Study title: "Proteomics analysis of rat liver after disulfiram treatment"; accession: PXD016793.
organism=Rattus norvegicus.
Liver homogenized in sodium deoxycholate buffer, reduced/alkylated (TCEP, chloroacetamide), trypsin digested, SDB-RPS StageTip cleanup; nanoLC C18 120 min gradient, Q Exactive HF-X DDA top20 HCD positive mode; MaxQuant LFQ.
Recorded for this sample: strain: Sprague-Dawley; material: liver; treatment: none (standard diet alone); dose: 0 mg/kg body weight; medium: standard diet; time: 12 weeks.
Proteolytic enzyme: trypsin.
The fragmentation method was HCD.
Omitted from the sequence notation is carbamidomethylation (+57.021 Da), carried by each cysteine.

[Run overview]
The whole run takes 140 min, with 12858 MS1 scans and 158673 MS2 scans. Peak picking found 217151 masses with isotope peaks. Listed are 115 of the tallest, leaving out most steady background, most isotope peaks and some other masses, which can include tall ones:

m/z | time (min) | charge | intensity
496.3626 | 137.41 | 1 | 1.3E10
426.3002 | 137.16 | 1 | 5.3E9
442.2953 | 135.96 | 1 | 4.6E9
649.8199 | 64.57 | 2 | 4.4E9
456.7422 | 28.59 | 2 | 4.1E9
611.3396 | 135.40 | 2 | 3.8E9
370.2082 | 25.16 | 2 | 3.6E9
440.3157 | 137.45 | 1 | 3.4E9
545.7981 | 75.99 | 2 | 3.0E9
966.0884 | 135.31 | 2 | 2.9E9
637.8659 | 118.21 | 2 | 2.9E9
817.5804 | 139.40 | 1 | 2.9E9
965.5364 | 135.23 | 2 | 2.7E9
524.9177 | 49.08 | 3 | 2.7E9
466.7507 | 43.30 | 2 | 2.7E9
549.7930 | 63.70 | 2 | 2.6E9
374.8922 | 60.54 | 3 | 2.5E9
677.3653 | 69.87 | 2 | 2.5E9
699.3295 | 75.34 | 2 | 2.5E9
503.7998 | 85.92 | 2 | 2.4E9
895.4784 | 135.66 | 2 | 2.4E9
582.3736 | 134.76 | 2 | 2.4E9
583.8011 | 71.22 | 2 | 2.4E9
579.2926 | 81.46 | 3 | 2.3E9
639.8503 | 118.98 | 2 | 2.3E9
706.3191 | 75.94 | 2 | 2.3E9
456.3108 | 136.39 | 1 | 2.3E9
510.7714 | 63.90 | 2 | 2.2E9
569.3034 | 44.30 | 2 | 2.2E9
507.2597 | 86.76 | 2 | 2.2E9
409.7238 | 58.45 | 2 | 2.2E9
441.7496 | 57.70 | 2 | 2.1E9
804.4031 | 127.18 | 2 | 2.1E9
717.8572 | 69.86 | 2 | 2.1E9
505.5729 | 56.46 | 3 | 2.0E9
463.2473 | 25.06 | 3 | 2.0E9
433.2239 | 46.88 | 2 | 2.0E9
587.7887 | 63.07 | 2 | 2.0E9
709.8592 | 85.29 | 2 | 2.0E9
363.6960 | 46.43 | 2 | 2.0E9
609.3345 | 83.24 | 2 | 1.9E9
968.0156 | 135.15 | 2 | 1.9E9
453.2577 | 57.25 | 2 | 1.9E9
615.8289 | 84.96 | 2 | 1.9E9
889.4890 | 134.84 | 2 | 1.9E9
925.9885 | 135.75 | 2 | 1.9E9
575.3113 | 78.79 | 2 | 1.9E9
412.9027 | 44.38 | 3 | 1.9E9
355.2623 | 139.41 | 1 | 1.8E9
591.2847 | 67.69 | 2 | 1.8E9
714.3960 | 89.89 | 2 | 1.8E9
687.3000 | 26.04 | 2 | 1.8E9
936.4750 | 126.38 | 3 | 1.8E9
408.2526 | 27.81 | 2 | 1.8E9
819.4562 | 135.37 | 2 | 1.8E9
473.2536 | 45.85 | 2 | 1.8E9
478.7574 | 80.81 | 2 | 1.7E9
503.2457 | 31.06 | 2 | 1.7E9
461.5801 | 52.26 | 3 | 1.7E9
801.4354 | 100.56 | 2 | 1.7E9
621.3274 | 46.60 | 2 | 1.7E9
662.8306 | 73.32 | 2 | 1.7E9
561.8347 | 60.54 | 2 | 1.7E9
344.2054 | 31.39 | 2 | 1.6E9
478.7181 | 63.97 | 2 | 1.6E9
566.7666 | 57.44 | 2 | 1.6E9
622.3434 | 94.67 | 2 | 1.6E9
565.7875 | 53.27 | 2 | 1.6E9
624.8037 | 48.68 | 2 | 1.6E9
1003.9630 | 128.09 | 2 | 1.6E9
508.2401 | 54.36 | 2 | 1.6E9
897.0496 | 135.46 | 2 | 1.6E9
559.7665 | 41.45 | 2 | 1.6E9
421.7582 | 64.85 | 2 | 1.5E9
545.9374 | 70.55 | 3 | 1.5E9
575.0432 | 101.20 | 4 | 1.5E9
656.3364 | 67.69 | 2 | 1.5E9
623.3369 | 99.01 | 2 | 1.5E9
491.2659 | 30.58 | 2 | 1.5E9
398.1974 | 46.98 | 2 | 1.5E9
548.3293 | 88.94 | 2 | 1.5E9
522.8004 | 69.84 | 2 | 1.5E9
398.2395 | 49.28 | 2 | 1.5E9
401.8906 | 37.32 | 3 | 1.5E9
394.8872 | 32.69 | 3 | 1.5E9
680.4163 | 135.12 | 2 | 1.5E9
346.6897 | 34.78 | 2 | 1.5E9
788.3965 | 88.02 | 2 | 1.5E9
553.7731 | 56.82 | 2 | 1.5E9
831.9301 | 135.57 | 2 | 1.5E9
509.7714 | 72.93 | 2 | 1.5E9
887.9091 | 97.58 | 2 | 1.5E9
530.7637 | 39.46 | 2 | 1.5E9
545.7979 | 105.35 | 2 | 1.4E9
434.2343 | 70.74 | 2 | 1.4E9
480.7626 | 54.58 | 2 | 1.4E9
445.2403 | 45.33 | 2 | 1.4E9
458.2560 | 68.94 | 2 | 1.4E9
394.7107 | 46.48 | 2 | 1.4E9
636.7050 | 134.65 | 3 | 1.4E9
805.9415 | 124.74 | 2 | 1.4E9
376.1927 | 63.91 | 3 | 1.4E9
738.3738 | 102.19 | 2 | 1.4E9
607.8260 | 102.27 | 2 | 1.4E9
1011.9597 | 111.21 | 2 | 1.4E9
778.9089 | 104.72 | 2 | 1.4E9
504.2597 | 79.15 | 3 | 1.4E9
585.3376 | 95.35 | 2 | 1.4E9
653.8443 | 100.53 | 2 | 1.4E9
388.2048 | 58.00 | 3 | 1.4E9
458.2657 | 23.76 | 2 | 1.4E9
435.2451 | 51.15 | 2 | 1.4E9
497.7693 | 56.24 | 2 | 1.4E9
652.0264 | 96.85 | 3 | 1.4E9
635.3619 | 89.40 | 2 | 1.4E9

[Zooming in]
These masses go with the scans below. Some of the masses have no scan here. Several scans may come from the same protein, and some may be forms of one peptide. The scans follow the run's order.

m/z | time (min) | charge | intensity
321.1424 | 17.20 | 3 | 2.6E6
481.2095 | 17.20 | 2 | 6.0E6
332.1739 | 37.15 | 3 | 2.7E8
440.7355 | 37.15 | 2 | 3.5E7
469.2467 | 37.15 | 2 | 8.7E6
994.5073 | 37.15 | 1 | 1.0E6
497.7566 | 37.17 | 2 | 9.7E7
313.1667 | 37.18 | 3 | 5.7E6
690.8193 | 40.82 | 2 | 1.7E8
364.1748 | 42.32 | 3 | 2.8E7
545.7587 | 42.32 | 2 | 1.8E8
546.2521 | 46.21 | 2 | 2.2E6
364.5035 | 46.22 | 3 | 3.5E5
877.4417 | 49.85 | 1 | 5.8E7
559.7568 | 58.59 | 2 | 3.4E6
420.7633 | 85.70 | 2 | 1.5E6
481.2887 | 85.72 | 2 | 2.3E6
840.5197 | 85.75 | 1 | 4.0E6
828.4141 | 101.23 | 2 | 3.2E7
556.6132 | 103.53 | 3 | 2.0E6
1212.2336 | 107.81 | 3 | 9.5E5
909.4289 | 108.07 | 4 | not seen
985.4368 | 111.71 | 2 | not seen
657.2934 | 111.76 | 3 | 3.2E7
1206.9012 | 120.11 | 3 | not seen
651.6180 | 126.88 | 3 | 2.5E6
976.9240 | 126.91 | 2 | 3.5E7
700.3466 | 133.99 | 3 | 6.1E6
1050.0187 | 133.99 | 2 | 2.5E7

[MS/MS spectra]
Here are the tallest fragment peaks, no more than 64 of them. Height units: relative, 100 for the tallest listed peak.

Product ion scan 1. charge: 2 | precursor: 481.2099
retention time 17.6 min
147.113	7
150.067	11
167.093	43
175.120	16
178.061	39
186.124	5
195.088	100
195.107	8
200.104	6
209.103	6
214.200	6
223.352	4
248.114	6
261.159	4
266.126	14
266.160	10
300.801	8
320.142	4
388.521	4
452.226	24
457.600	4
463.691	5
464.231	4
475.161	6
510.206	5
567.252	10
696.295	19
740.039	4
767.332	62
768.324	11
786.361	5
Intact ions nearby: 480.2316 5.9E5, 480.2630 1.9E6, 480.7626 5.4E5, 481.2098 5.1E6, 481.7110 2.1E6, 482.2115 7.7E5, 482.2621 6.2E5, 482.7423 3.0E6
Match: GHAEDYNR
Match confidence: almost certain
Competing matches: nothing close
Fragment ions: b2 = 195.088, y6 = 767.332, a2 = 167.093, y3 = 452.226, y5 = 696.295, y1 = 175.120, b3 = 266.126, y4 = 567.252, b3-H2O = 248.114, internal HA = 209.103

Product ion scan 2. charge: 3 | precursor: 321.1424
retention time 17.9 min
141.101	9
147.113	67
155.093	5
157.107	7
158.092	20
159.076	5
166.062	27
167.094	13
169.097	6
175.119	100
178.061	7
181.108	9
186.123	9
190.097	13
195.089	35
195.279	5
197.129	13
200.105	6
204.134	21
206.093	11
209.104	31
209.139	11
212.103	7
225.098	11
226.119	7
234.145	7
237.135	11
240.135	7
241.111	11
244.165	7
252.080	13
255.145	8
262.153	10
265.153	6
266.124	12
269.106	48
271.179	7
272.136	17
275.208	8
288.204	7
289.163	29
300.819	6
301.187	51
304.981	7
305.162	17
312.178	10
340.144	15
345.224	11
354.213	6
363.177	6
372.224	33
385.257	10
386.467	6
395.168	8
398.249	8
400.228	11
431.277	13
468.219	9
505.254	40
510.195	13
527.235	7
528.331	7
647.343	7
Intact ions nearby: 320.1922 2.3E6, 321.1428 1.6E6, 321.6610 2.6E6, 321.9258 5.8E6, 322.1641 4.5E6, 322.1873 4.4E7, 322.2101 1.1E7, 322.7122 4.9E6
The same neutral mass as scan 1, at another charge and at about the same time. The peaks in common include scan 1's b2, b3 and y1.
Match: GHAEDYNR
Match confidence: almost certain
Competing matches: nothing close
Fragment ions: y1 = 175.119, b2 = 195.089, y2 = 289.163, y1-NH3 = 158.092, y2-NH3 = 272.136, b5 = 510.195, a2 = 167.094, b3 = 266.124, b4 = 395.168, y1-H2O = 157.107

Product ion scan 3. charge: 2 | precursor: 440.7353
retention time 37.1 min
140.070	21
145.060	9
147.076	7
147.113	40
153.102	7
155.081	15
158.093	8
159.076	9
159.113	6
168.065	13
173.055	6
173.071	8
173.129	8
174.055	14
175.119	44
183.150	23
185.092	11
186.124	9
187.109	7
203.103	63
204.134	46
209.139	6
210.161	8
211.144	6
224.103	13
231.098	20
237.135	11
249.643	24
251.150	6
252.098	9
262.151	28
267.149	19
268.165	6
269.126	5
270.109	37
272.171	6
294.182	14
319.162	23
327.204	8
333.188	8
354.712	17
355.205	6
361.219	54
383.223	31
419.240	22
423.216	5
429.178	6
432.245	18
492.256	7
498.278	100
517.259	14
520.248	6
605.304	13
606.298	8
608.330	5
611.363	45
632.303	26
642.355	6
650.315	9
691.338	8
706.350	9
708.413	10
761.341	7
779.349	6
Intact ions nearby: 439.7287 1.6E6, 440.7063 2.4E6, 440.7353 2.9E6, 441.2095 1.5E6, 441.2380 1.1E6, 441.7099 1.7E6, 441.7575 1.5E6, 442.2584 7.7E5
Match: DGPLHVSR
Match confidence: almost certain
Competing matches: nothing close
Fragment ions: y4 = 498.278, y3 = 361.219, y5 = 611.363, y1 = 175.119, b3 = 270.109, y7²⁺ = 383.223, y2 = 262.151, y4²⁺ = 249.643, internal PL-CO = 183.150, y6²⁺ = 354.712, internal GP = 155.081, internal HV = 237.135, y6 = 708.413, b7 = 706.350, b3-H2O = 252.098, a2 = 145.060, y1-NH3 = 158.093, internal VS = 187.109, a5 = 492.256, b5 = 520.248, internal HV-CO = 209.139, internal VS-CO = 159.113, b2 = 173.055, internal GPL = 268.165, internal PL = 211.144, internal LH = 251.150

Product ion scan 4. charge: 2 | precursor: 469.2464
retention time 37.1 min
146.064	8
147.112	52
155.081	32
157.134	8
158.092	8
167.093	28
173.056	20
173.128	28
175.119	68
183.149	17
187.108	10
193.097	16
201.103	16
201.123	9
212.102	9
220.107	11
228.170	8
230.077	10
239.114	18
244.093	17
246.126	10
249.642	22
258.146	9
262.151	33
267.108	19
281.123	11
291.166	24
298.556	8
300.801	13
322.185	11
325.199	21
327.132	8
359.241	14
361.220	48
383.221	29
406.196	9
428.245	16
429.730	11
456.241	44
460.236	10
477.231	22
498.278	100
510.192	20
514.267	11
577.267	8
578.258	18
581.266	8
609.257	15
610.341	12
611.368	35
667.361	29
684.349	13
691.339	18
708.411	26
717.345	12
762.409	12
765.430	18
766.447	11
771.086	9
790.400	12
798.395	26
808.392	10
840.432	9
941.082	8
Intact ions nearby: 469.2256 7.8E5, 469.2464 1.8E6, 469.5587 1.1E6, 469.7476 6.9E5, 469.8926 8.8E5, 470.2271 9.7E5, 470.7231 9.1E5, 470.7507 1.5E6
Relative to scan 3, this peptide measures about 57.02 Da heavier. The two peak together, so the shorter may have broken off the longer in the ion source. Shared peaks include scan 3's y1, y2, y3, y4, y4²⁺, y5, y6 and y7²⁺. Shifted by that mass: scan 3's b2 to 230.077 (b3 here), b3 to 327.132 (b4 here), b5 to 577.267 (b6 here).
Match: GDGPLHVSR
Match confidence: almost certain
Competing matches: nothing close
Fragment ions: y4 = 498.278, y1 = 175.119, y3 = 361.220, y5 = 611.368, y2 = 262.151, y7²⁺ = 383.221, y6 = 708.411, y4²⁺ = 249.642, b2 = 173.056, y7 = 765.430, b3 = 230.077, p-H2O²⁺ = 460.236, b6 = 577.267, y1-NH3 = 158.092, b4 = 327.132

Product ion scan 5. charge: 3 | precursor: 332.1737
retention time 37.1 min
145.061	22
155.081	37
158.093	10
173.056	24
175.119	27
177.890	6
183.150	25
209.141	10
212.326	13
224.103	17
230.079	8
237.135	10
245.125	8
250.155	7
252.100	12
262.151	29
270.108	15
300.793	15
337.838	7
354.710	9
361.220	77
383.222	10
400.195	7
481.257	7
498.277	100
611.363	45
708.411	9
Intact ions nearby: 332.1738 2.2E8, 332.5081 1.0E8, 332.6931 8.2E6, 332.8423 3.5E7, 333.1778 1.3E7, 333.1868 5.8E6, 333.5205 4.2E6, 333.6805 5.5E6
Relative to scan 4, the neutral mass is about 57.02 Da heavier. The two peak together, so the shorter may have broken off the longer in the ion source. The peaks in common include scan 4's y1, y2, y3, y4, y5, y6 and y7²⁺. Shifted by that mass: scan 4's b2 to 230.079 (b3 here).
Match: GGDGPLHVSR
Match confidence: almost certain
Competing matches: nothing close
Fragment ions: y4 = 498.277, y3 = 361.220, y5 = 611.363, internal GP = 155.081, y2 = 262.151, y1 = 175.119, internal GD = 173.056, internal GD-CO = 145.061, internal DGP = 270.108, y7²⁺ = 383.222, y1-NH3 = 158.093, internal HV-CO = 209.141, internal HV = 237.135, y6²⁺ = 354.710, y6 = 708.411, y2-NH3 = 245.125, b3 = 230.079, y4-NH3 = 481.257

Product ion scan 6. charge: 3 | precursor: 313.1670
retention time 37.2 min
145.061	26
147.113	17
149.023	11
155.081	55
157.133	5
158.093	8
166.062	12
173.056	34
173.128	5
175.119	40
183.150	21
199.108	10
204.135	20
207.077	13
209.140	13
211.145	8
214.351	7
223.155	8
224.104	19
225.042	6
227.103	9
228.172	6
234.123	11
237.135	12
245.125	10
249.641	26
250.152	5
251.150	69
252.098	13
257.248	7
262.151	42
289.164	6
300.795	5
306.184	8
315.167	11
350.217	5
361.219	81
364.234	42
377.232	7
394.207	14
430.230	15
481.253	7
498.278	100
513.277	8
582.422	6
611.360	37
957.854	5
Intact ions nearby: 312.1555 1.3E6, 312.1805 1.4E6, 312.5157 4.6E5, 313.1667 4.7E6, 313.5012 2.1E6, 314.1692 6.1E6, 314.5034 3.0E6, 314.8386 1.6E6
The same neutral mass as scan 4, at another charge and at about the same time. Shared peaks include scan 4's b2, y1, y2, y3, y4, y4²⁺ and y5.
Match: GDGPLHVSR
Match confidence: almost certain
Competing matches: nothing close
Fragment ions: y4 = 498.278, y3 = 361.219, internal LH = 251.150, internal GP = 155.081, y2 = 262.151, y1 = 175.119, y5 = 611.360, b2 = 173.056, a2 = 145.061, y4²⁺ = 249.641, internal PL-CO = 183.150, internal HV-CO = 209.140, internal HV = 237.135, y2-NH3 = 245.125, y1-NH3 = 158.093, y5²⁺ = 306.184, internal PL = 211.145, internal LH-CO = 223.155, y4-NH3 = 481.253, internal LHV = 350.217

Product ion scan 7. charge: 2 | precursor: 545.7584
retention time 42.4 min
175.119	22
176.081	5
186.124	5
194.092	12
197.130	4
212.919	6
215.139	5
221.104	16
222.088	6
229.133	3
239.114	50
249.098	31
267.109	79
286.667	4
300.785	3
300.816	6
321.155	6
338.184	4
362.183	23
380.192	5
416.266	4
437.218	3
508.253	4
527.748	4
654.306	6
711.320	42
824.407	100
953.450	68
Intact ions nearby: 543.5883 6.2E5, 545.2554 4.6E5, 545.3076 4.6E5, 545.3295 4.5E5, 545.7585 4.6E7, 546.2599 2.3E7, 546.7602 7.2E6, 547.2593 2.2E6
Match: HELGANMYR
Match confidence: almost certain
Competing matches: nothing close
Fragment ions: y7 = 824.407, b2 = 267.109, y8 = 953.450, a2 = 239.114, y6 = 711.320, b2-H2O = 249.098, b3-H2O = 362.183, y1 = 175.119, y2-NH3 = 321.155, y5 = 654.306, b3 = 380.192, b5 = 508.253, y2 = 338.184, b4 = 437.218

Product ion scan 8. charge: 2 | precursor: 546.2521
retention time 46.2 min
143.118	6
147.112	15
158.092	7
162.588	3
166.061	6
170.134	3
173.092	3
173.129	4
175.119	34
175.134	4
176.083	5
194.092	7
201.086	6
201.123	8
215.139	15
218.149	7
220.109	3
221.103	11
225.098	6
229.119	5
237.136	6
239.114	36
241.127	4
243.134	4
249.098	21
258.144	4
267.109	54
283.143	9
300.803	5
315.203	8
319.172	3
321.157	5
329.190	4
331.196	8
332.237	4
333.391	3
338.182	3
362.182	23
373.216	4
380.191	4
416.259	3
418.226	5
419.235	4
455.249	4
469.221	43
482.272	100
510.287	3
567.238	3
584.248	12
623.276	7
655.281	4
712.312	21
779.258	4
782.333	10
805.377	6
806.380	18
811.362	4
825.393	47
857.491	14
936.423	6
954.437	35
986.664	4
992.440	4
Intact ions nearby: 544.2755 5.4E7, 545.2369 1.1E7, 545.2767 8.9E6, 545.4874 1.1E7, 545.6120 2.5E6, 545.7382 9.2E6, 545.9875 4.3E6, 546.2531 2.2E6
Relative to scan 7, this peptide measures about 0.99 Da heavier. Shared peaks include scan 7's b2, b3, y1 and y2. Shifted by that mass: scan 7's y5 to 655.281, y6 to 712.312, y7 to 825.393, y8 to 954.437.
Match: HELGAN[Deamidated]MYR
Match confidence: almost certain
Competing matches: nothing close
Fragment ions: b2 = 267.109, y7 = 825.393, y3 = 469.221, a2 = 239.114, y8 = 954.437, y1 = 175.119, b3-H2O = 362.182, y6 = 712.312, b2-H2O = 249.098, internal EL-CO = 215.139, y4 = 584.248, y1-NH3 = 158.092, b6 = 623.276, y8-H2O = 936.423, y2-NH3 = 321.157, internal EL = 243.134, y5 = 655.281, b3 = 380.191, y2 = 338.182

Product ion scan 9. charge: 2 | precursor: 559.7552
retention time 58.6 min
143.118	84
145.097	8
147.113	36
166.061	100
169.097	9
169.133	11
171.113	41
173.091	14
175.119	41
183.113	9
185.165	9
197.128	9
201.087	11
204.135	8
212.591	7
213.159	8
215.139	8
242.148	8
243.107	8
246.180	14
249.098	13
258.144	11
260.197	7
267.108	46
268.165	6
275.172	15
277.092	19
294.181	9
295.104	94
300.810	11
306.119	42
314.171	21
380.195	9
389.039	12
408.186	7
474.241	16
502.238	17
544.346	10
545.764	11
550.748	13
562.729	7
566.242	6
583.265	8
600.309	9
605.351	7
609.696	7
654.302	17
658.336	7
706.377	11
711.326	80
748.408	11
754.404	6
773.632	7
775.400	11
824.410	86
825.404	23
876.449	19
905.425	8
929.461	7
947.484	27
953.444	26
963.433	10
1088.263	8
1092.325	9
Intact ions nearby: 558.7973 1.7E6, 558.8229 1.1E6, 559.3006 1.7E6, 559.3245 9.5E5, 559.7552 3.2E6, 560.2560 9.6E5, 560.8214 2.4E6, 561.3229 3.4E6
Relative to scan 7, this peptide measures about 27.99 Da heavier. The peaks in common include scan 7's y1, y5, y6, y7 and y8. Moved by the same mass: scan 7's b2 to 295.104, b3 to 408.186.
Match: [Formyl]-HELGANMYR
Match confidence: highly likely
Competing matches: nothing close
Fragment ions: b1 = 166.061, b2 = 295.104, y7 = 824.410, internal LG-CO = 143.118, y6 = 711.326, a2 = 267.108, internal LG = 171.113, y1 = 175.119, y8 = 953.444, b2-H2O = 277.092, y5 = 654.302, p-H2O²⁺ = 550.748, a3 = 380.195, internal LGA = 242.148, y4 = 583.265, internal GAN = 243.107, b3 = 408.186, y4-NH3 = 566.242

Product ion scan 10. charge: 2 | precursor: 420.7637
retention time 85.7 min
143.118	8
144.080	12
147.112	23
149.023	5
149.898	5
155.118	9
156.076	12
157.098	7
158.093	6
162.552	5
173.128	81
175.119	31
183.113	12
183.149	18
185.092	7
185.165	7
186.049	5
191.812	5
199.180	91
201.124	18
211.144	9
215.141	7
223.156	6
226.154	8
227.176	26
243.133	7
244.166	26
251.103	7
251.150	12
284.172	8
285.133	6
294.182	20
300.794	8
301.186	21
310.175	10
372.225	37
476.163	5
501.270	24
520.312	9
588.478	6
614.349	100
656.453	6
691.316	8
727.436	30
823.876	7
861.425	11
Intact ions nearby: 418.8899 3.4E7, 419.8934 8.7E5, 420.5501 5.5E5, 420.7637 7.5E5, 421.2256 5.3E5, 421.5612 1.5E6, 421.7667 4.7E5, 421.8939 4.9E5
Match: LLLEAGPK
Match confidence: almost certain
Competing matches: nothing close
Fragment ions: y6 = 614.349, a2 = 199.180, y4 = 372.225, y7 = 727.436, b2 = 227.176, y2 = 244.166, y5 = 501.270, y1 = 147.112, y3 = 301.186, y2-H2O = 226.154, internal LE = 243.133, internal LE-CO = 215.141

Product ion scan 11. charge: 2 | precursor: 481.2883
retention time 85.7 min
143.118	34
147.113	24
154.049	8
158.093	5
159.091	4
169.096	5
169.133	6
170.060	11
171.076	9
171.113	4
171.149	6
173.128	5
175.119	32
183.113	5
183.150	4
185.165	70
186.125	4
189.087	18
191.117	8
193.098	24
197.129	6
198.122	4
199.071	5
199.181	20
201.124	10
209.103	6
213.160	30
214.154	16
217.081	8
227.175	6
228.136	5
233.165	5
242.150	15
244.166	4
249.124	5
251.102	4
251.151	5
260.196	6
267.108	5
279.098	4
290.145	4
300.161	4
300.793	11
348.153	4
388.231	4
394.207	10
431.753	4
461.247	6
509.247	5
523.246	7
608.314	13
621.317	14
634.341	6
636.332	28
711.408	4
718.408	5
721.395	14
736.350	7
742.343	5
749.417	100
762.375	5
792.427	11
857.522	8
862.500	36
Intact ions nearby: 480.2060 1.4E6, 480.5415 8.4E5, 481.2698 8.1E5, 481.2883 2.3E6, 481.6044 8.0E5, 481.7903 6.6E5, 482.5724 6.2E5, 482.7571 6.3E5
Match: VLLLEAGPK plus a sodium ion in place of a proton (+21.982 Da), site not determined
Match confidence: highly likely
Competing matches: nothing close
Fragment ions: y7 = 749.417, a2 = 185.165, y8 = 862.500, b2 = 213.160, y6 = 636.332, y1 = 147.113, internal LL-CO = 199.181, y5 = 523.246, internal LL = 227.175, b7 = 718.408, y8²⁺ = 431.753, y2 = 244.166

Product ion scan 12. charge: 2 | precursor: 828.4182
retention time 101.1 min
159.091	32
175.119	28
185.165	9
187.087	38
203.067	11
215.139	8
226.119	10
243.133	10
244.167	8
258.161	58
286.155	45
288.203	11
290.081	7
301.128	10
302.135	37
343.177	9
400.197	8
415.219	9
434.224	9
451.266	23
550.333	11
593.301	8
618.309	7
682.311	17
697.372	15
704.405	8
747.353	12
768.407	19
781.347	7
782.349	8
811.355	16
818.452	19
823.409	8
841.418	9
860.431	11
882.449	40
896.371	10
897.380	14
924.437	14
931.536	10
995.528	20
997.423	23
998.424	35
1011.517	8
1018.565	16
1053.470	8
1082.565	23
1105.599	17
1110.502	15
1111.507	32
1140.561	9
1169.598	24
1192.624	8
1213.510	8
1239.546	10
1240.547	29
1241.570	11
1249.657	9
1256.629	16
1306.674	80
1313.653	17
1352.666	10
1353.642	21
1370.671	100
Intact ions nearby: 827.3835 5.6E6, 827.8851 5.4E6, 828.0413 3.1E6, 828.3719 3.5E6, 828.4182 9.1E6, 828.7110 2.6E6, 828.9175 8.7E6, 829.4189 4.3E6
Match: VWGGSSSLNAM[Oxidation]VYIR
Match confidence: almost certain
Competing matches: nothing close
Fragment ions: y13 = 1370.671, y13-CH4SO = 1306.674, a2 = 258.161, b2 = 286.155, y7 = 882.449, W immonium = 159.091, y1 = 175.119, y10 = 1169.598, y9 = 1082.565, y3 = 451.266, y13-NH3 = 1353.642, y8 = 995.528, y6 = 768.407, y7-CH4SO = 818.452, y12 = 1313.653, y10-CH4SO = 1105.599, y9-CH4SO = 1018.565, y11 = 1256.629, y5 = 697.372, y4 = 550.333, y2 = 288.203, y8-CH4SO = 931.536, internal WGG = 301.128, y13-H2O = 1352.666, y12-CH4SO = 1249.657, b3 = 343.177, y11-CH4SO = 1192.624, y6-CH4SO = 704.405, b4 = 400.197
Further peaks fit a co-eluting peptide: VIHNEFTLGEECELETM[Oxidation]TGEK, 3+, precursor 828.04. Ions: y4 = 434.224, b5 = 593.301, y6 = 682.311, y7 = 811.355, b7 = 841.418, y8 = 924.437, y9 = 1053.470, b10 = 1140.561, y10 = 1213.510

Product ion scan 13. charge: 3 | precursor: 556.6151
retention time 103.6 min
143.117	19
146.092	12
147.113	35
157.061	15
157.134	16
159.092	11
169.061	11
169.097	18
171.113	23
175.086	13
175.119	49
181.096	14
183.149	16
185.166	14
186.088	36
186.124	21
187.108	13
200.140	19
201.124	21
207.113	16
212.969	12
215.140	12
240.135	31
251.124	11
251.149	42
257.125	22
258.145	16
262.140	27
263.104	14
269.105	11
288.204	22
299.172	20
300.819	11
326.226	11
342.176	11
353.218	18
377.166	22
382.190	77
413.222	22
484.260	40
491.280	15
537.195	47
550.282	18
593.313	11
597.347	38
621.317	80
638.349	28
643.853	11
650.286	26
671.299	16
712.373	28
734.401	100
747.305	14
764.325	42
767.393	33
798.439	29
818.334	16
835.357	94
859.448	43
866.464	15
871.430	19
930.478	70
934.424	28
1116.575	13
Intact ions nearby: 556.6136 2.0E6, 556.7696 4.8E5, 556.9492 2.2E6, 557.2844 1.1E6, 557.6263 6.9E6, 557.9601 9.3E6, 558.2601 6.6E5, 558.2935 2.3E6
Match: IHMPAALVANLCDDK
Match confidence: almost certain
Competing matches: nothing close
Fragment ions: b7 = 734.401, y7 = 835.357, b6 = 621.317, b3 = 382.190, y4 = 537.195, y6 = 764.325, b2 = 251.149, internal AN = 186.088, y1 = 147.113, internal PAA = 240.135, y8 = 934.424, y2 = 262.140, y5 = 650.286, internal VA = 171.113, y3 = 377.166, internal ANL = 299.172, internal VA-CO = 143.117, internal PAAL = 353.218, internal PA = 169.097, b5 = 550.282, y7-NH3 = 818.334, y6-NH3 = 747.305, y4²⁺ = 269.105
Further peaks fit a co-eluting peptide: NVQAEEMVEFSSGLK, 3+, precursor 556.60. Ions: b3 = 342.176, y5 = 491.280, y6 = 638.349, b6 = 671.299, y7 = 767.393, y8 = 866.464

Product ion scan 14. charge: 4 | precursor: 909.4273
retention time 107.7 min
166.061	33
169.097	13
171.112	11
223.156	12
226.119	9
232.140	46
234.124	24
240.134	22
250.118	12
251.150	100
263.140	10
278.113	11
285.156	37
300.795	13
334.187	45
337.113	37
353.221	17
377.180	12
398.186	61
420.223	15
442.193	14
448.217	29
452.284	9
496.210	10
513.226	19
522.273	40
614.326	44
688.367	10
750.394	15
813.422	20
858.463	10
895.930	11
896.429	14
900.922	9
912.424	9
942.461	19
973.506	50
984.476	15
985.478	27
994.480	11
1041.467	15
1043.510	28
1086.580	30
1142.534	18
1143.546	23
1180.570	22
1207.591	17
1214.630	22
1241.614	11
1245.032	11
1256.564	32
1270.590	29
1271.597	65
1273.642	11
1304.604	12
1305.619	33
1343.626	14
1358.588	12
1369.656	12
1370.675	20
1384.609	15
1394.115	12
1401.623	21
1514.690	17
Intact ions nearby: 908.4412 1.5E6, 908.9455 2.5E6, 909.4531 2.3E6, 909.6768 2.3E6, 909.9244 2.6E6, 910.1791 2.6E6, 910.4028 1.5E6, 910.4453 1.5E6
Match: IHM[Oxidation]PAALVANLCDDKYNWYYHTEAQPGLDGR
Match confidence: highly likely
Competing matches: nothing close
Fragment ions: b2 = 251.150, b3 = 398.186, y2 = 232.140, b3-CH4SO = 334.187, y6 = 614.326, y10 = 1043.510, y11 = 1180.570, internal PAA = 240.134, y8 = 813.422, y9 = 942.461, internal PAAL = 353.221, b7 = 750.394, y23-H2O²⁺ = 1384.609, y12 = 1343.626, a2 = 223.156, internal PAALV = 452.284
Further peaks fit a co-eluting peptide: AVNYVGAGTVEFIM[Oxidation]DSK, 2+, precursor 908.94. Ions: b2 = 171.112, b3 = 285.156, b4 = 448.217, y4 = 496.210, y10 = 1142.534, y12 = 1270.590, y13 = 1369.656

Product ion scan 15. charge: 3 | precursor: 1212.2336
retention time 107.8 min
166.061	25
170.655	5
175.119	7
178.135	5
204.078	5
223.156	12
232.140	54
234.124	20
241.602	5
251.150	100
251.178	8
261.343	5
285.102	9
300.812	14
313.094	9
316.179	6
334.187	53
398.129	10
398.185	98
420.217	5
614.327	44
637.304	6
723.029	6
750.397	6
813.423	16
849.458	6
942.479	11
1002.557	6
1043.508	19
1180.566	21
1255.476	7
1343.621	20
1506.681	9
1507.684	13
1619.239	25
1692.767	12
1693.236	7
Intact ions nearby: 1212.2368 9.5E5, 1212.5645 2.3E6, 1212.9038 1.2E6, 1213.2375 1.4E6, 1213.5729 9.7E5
The same neutral mass as scan 14, in a different charge state and at about the same time. Recurring here: that scan's b7, y2, y6, y8, y9, y10, y11 and y12.
Match: IHM[Oxidation]PAALVANLCDDKYNWYYHTEAQPGLDGR
Match confidence: almost certain
Competing matches: nothing close
Fragment ions: b2 = 251.150, b3 = 398.185, y2 = 232.140, b3-CH4SO = 334.187, y6 = 614.327, y28²⁺ = 1619.239, y11 = 1180.566, y12 = 1343.621, y10 = 1043.508, y8 = 813.423, y13 M+1 = 1507.684, a2 = 223.156, y14 = 1692.767, y9 = 942.479, internal HM[Oxidation] = 285.102, y13 = 1506.681, y1 = 175.119, b6 = 637.304, b8 = 849.458, b7 = 750.397

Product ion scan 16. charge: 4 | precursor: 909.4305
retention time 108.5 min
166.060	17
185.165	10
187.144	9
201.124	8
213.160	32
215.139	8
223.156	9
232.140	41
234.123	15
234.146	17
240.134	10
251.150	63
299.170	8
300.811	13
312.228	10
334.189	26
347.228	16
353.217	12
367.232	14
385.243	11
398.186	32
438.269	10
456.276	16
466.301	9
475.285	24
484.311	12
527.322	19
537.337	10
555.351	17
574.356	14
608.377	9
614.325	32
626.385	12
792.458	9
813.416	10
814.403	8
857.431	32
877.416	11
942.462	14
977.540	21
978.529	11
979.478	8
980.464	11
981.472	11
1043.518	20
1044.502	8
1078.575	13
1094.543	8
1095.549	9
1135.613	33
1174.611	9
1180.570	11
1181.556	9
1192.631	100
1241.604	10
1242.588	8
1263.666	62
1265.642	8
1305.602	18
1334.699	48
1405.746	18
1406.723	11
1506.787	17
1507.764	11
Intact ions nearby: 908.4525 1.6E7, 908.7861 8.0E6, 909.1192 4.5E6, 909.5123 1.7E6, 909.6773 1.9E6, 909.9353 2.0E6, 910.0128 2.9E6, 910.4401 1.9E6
Same precursor as scan 14. Recurring here: scan 14's b2, b3, y2, y6, y8, y9, y10 and y11.
Match: IHM[Oxidation]PAALVANLCDDKYNWYYHTEAQPGLDGR
Match confidence: highly likely
Competing matches: nothing close
Fragment ions: b2 = 251.150, y2 = 232.140, b3 = 398.186, y6 = 614.325, b3-CH4SO = 334.189, y10 = 1043.518, y9 = 942.462, internal PAAL = 353.217, y11 = 1180.570, internal PAA = 240.134, y8 = 813.416, a2 = 223.156, internal ANL = 299.170
Further peaks fit a co-eluting peptide: VLVTAAAGGTGQFAVQLSK, 2+, precursor 909.51. Ions: b2 = 213.160, y2 = 234.146, b3 = 312.228, y3 = 347.228, y4 = 475.285, b5 = 484.311, b6 = 555.351, y5 = 574.356, b7 = 626.385, y7 = 792.458, y9 = 977.540, y11 = 1135.613, y12 = 1192.631, y13 = 1263.666, y14 = 1334.699, y15 = 1405.746, y16 = 1506.787

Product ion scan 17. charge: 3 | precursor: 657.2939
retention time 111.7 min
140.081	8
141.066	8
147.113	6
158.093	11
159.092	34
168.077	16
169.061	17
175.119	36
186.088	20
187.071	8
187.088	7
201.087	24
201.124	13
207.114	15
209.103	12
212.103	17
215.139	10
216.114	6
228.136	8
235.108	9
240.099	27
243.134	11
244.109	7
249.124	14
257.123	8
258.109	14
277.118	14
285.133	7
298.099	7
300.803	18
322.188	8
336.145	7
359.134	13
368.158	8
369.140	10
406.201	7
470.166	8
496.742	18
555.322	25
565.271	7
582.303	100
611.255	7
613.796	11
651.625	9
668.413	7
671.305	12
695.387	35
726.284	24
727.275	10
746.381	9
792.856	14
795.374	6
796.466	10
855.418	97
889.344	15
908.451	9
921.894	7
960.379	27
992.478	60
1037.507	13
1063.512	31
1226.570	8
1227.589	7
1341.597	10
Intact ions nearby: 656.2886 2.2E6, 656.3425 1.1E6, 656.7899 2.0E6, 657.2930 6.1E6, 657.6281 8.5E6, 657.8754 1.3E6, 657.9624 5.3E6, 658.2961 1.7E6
Match: QGAEGWDYAHCLPYFR
Match confidence: almost certain
Competing matches: nothing close
Fragment ions: y4 = 582.303, y6 = 855.418, y7 = 992.478, y1 = 175.119, y5 = 695.387, W immonium = 159.092, y8 = 1063.512, b3-NH3 = 240.099, b9-H2O = 960.379, b7-H2O = 726.284, internal AE = 201.087, b2 = 186.088, y7²⁺ = 496.742, b2-NH3 = 169.061, b2-H2O = 168.077, internal YA-CO = 207.114, b8-H2O = 889.344, y12²⁺ = 792.856, internal GAE = 258.109, internal GWD = 359.134, internal AH = 209.103, y10²⁺ = 671.305, a2 = 158.093, y9²⁺ = 613.796, b4-NH3 = 369.140, b7-NH3 = 727.275, y10 = 1341.597, p-NH3³⁺ = 651.625, internal YA = 235.108, b4-H2O = 368.158, y9 = 1226.570, b3 = 257.123, y2 = 322.188, internal EG = 187.071, internal HC = 298.099, y4-NH3 = 565.271, internal GW = 244.109, b6-H2O = 611.255, internal GW-CO = 216.114

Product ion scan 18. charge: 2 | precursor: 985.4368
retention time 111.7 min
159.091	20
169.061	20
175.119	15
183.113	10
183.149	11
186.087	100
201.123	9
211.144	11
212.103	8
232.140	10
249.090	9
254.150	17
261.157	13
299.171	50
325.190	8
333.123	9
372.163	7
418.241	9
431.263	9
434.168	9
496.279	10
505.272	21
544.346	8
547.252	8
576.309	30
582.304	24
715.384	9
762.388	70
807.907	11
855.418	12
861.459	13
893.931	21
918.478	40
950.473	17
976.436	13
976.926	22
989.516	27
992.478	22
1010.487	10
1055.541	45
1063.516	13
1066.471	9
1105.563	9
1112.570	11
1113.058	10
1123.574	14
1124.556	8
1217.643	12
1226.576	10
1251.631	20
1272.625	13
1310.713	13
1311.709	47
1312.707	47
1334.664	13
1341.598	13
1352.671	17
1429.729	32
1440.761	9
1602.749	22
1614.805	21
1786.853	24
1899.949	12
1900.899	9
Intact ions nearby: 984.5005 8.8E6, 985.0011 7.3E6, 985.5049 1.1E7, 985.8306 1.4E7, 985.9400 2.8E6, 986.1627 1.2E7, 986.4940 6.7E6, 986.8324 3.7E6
Same neutral mass as scan 17, at another charge and at about the same time. Recurring here: scan 17's b2, y1, y4, y6, y7, y8, y9 and y10.
Match: QGAEGWDYAHCLPYFR
Match confidence: almost certain
Competing matches: nothing close
Fragment ions: b2 = 186.087, y4 = 582.304, p-NH3²⁺ = 976.926, y7 = 992.478, W immonium = 159.091, b2-NH3 = 169.061, y1 = 175.119, y8 = 1063.516, y10 = 1341.598, p-H2O²⁺ = 976.436, y6 = 855.418, y9 = 1226.576

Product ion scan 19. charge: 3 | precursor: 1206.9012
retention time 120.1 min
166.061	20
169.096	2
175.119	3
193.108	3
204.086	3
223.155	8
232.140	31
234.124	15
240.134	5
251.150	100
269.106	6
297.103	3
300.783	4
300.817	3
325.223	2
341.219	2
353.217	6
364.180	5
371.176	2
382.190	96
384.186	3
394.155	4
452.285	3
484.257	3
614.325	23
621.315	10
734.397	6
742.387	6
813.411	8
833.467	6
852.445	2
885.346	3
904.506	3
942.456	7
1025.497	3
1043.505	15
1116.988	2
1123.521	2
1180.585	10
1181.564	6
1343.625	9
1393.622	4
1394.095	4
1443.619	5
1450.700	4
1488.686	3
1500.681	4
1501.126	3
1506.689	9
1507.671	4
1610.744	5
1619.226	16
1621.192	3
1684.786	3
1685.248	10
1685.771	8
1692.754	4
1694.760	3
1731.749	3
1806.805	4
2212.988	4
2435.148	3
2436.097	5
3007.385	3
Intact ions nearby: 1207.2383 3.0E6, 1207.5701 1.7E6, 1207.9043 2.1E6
Against scan 15, this peptide measures about 16.00 Da lighter. Recurring here: scan 15's y6, y8, y10, y11, y12, y13, y14 and y28²⁺. Shifted by that mass: scan 15's b3 to 382.190, b6 to 621.315, b7 to 734.397, b8 to 833.467.
Match: IHMPAALVANLCDDKYNWYYHTEAQPGLDGR
Match confidence: almost certain
Competing matches: nothing close
Fragment ions: b2 = 251.150, b3 = 382.190, y2 = 232.140, y6 = 614.325, y28²⁺ = 1619.226, y10 = 1043.505, b29-H2O²⁺ = 1685.248, b6 = 621.315, y11 = 1180.585, y13 = 1506.689, y12 = 1343.625, b29-NH3²⁺ = 1685.771, y8 = 813.411, a2 = 223.155, y9 = 942.456, internal HM = 269.106, b8 = 833.467, internal PAAL = 353.217, b7 = 734.397, y7 = 742.387, y28-NH3²⁺ = 1610.744, b3-H2O = 364.180, internal PAA = 240.134, y15 = 1806.805, y18 = 2212.988, y14 = 1692.754, y23²⁺ = 1393.622, b9 = 904.506, y13-H2O = 1488.686, y1 = 175.119, internal PAALV = 452.285, y29²⁺ = 1684.786, y10-H2O = 1025.497, y29³⁺ = 1123.521, internal PA = 169.096, internal MPAA = 371.176

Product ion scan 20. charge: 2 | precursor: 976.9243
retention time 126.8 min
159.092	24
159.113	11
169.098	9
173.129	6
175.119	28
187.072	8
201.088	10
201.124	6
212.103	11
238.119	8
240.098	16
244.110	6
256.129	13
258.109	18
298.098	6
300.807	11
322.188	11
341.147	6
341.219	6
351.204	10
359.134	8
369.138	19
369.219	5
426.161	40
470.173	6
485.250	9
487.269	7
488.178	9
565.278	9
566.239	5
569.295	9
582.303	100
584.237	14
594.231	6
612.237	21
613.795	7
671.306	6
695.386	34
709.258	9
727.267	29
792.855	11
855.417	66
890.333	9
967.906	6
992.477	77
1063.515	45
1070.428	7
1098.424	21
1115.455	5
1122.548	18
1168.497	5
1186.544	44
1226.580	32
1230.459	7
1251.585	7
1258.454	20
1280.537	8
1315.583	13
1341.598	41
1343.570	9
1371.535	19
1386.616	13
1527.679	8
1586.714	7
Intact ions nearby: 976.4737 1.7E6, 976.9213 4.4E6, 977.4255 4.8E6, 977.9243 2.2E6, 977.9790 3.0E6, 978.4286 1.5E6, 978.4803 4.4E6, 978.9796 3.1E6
Relative to scan 18, this peptide measures about 17.02 Da lighter. The peaks in common include scan 18's y1, y4, y6, y7, y8, y9 and y10.
Match: [Gln->pyro-Glu]-QGAEGWDYAHCLPYFR
Match confidence: almost certain
Competing matches: nothing close
Fragment ions: y4 = 582.303, y7 = 992.477, y6 = 855.417, y8 = 1063.515, y10 = 1341.598, b5 = 426.161, y5 = 695.386, y9 = 1226.580, b7 = 727.267, y1 = 175.119, W immonium = 159.092, b6 = 612.237, b10 = 1098.424, b11 = 1258.454, b4 = 369.138, b12 = 1371.535, internal GAE = 258.109, b3 = 240.098, a3 = 212.103, y2 = 322.188, y12²⁺ = 792.855, internal AE = 201.088, b8 = 890.333, y3 = 485.250, y4-NH3 = 565.278, internal EGWD = 488.178, b7-H2O = 709.258, y11 = 1527.679, internal EG = 187.072, internal GWD = 359.134, a11 = 1230.459, a10 = 1070.428, y9²⁺ = 613.795, b6-H2O = 594.231, a4 = 341.147, internal HC = 298.098, y10²⁺ = 671.306, p-H2O²⁺ = 967.906

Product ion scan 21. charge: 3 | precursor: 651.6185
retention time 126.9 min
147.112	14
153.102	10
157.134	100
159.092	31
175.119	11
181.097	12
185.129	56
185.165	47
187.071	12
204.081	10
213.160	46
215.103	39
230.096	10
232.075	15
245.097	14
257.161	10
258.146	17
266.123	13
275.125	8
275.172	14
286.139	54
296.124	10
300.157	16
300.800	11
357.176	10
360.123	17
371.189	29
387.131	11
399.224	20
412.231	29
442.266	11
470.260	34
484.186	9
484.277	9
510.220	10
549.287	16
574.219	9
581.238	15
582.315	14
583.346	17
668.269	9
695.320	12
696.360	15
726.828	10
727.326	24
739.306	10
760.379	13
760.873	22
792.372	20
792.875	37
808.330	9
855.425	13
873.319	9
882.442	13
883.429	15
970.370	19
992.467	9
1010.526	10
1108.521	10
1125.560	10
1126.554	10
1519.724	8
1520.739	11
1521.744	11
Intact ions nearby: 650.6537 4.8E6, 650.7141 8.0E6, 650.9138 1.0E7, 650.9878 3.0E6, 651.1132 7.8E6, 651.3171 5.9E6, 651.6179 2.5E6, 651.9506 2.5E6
The same neutral mass as scan 20, in a different charge state and at about the same time. Recurring here: scan 20's y1, y4, y6 and y7.
Match: [Gln->pyro-Glu]-QGAEGWDYAHCLPYFR
Match confidence: highly likely
Competing matches: nothing close
Fragment ions: W immonium = 159.092, y4 = 582.315, y6 = 855.425, y1 = 175.119, b8-NH3 = 873.319, y7 = 992.467

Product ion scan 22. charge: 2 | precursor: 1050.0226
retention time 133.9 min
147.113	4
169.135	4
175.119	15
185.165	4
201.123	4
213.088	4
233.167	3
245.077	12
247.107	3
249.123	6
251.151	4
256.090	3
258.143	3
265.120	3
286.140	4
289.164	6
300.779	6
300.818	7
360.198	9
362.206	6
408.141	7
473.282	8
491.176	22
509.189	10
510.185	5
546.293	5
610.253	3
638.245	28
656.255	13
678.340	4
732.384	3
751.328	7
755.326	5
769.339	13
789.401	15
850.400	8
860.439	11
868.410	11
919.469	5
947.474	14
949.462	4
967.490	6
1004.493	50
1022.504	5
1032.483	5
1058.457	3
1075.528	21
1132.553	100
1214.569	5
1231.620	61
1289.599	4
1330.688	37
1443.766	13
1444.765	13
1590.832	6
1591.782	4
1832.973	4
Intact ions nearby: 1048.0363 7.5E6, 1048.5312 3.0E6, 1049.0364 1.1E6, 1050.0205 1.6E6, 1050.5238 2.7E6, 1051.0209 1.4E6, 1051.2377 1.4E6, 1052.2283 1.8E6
Match: DEYTFIVVGAGSAGCVLANR
Match confidence: highly likely
Competing matches: nothing close
Fragment ions: y12 = 1132.553, y13 = 1231.620, y10 = 1004.493, y14 = 1330.688, b5-H2O = 638.245, b4-H2O = 491.176, y11 = 1075.528, y7 = 789.401, y1 = 175.119, y9 = 947.474, y15 M+1 = 1444.765, b6 = 769.339, y15 = 1443.766, b5 = 656.255, b2 = 245.077, y8 = 860.439, b7 = 868.410, b4 = 509.189, y3 = 360.198, b7-H2O = 850.400, y4 = 473.282, b3 = 408.141, b6-H2O = 751.328, internal TFI = 362.206, y2 = 289.164, internal TF = 249.123, y16 = 1590.832, y18-NH3²⁺ = 919.469, b8-H2O = 949.462, internal YT-H2O = 247.107, y6 = 732.384, internal YT = 265.120

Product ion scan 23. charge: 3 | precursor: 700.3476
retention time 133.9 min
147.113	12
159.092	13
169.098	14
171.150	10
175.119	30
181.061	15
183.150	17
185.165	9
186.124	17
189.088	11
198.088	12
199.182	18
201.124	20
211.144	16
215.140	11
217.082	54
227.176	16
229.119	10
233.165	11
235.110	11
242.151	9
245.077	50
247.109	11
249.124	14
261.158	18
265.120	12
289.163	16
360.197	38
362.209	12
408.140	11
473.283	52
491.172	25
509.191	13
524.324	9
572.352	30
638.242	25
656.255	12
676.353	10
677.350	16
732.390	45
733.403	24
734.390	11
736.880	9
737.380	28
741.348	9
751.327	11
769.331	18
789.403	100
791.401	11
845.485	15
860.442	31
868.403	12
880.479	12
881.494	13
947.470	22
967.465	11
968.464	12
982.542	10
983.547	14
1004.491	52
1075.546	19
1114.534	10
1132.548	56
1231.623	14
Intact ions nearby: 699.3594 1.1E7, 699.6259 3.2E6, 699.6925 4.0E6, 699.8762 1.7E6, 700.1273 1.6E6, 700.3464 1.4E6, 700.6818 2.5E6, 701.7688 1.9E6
The same neutral mass as scan 22, in a different charge state and at about the same time. Shared peaks include scan 22's y6, y7, y8, y9, y10, y11, y12 and y13.
Match: DEYTFIVVGAGSAGCVLANR
Match confidence: almost certain
Competing matches: nothing close
Fragment ions: y7 = 789.403, y12 = 1132.548, a2 = 217.082, y4 = 473.283, y10 = 1004.491, b2 = 245.077, y6 = 732.390, y3 = 360.197, y8 = 860.442, y5 = 572.352, y1 = 175.119, b4-H2O = 491.172, b5-H2O = 638.242, y9 = 947.470, y11 = 1075.546, b6 = 769.331, internal FI = 261.158, y2 = 289.163, internal TF = 249.124, y13 = 1231.623, b4 = 509.191, internal TFI = 362.209, b5 = 656.255, b7 = 868.403, internal YT = 265.120, b8 M+1 = 968.464, b3 = 408.140, internal FI-CO = 233.165, b8 = 967.465, internal YT-H2O = 247.109, b6-H2O = 751.327, y12-H2O = 1114.534, a6 = 741.348

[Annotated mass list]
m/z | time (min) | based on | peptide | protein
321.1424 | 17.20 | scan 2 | GHAEDYNR | Chdh
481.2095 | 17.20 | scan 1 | GHAEDYNR | Chdh
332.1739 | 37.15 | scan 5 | GGDGPLHVSR | Chdh
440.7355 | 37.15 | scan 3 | DGPLHVSR | Chdh
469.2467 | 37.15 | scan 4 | GDGPLHVSR | Chdh
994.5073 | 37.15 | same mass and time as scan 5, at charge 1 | GGDGPLHVSR | Chdh
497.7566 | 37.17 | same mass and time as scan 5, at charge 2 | GGDGPLHVSR | Chdh
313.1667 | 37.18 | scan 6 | GDGPLHVSR | Chdh
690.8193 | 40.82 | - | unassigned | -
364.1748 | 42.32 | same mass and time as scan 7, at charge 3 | HELGANMYR | Chdh
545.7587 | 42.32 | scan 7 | HELGANMYR | Chdh
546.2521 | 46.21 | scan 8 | HELGAN[Deamidated]MYR | Chdh
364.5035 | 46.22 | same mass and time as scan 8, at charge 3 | HELGAN[Deamidated]MYR | Chdh
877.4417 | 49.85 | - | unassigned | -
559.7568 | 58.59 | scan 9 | [Formyl]-HELGANMYR | Chdh
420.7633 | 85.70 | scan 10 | LLLEAGPK | Chdh (or a close relative)
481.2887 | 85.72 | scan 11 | VLLLEAGPK and a sodium ion in place of a proton (+21.982 Da), position not fixed by the fragments | Chdh
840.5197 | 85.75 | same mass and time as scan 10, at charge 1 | LLLEAGPK | Chdh (or a close relative)
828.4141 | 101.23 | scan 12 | VWGGSSSLNAM[Oxidation]VYIR | Chdh
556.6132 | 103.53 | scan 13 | IHMPAALVANLCDDK | Chdh
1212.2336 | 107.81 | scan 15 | IHM[Oxidation]PAALVANLCDDKYNWYYHTEAQPGLDGR | Chdh
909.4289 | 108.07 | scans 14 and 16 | IHM[Oxidation]PAALVANLCDDKYNWYYHTEAQPGLDGR | Chdh
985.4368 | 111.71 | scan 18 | QGAEGWDYAHCLPYFR | Chdh
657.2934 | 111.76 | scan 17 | QGAEGWDYAHCLPYFR | Chdh
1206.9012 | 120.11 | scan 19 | IHMPAALVANLCDDKYNWYYHTEAQPGLDGR | Chdh
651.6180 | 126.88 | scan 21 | [Gln->pyro-Glu]-QGAEGWDYAHCLPYFR | Chdh
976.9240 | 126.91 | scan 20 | [Gln->pyro-Glu]-QGAEGWDYAHCLPYFR | Chdh
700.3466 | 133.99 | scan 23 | DEYTFIVVGAGSAGCVLANR | Chdh
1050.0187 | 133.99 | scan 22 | DEYTFIVVGAGSAGCVLANR | Chdh

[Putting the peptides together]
- Scans 1, 2, 3, 4, 5, 6, 7, 8, 9, 10, 11, 12, 13, 14, 15, 16, 17, 18, 19, 20, 21, 22 and 23: 12 peptides of Choline dehydrogenase, mitochondrial (Chdh, Q6UPE0). These scans cover residues 44-63, 72-80, 93-123, 132-154, 158-173 and 178-196 of its 599 residues. 1 of the peptides could also come from a close relative.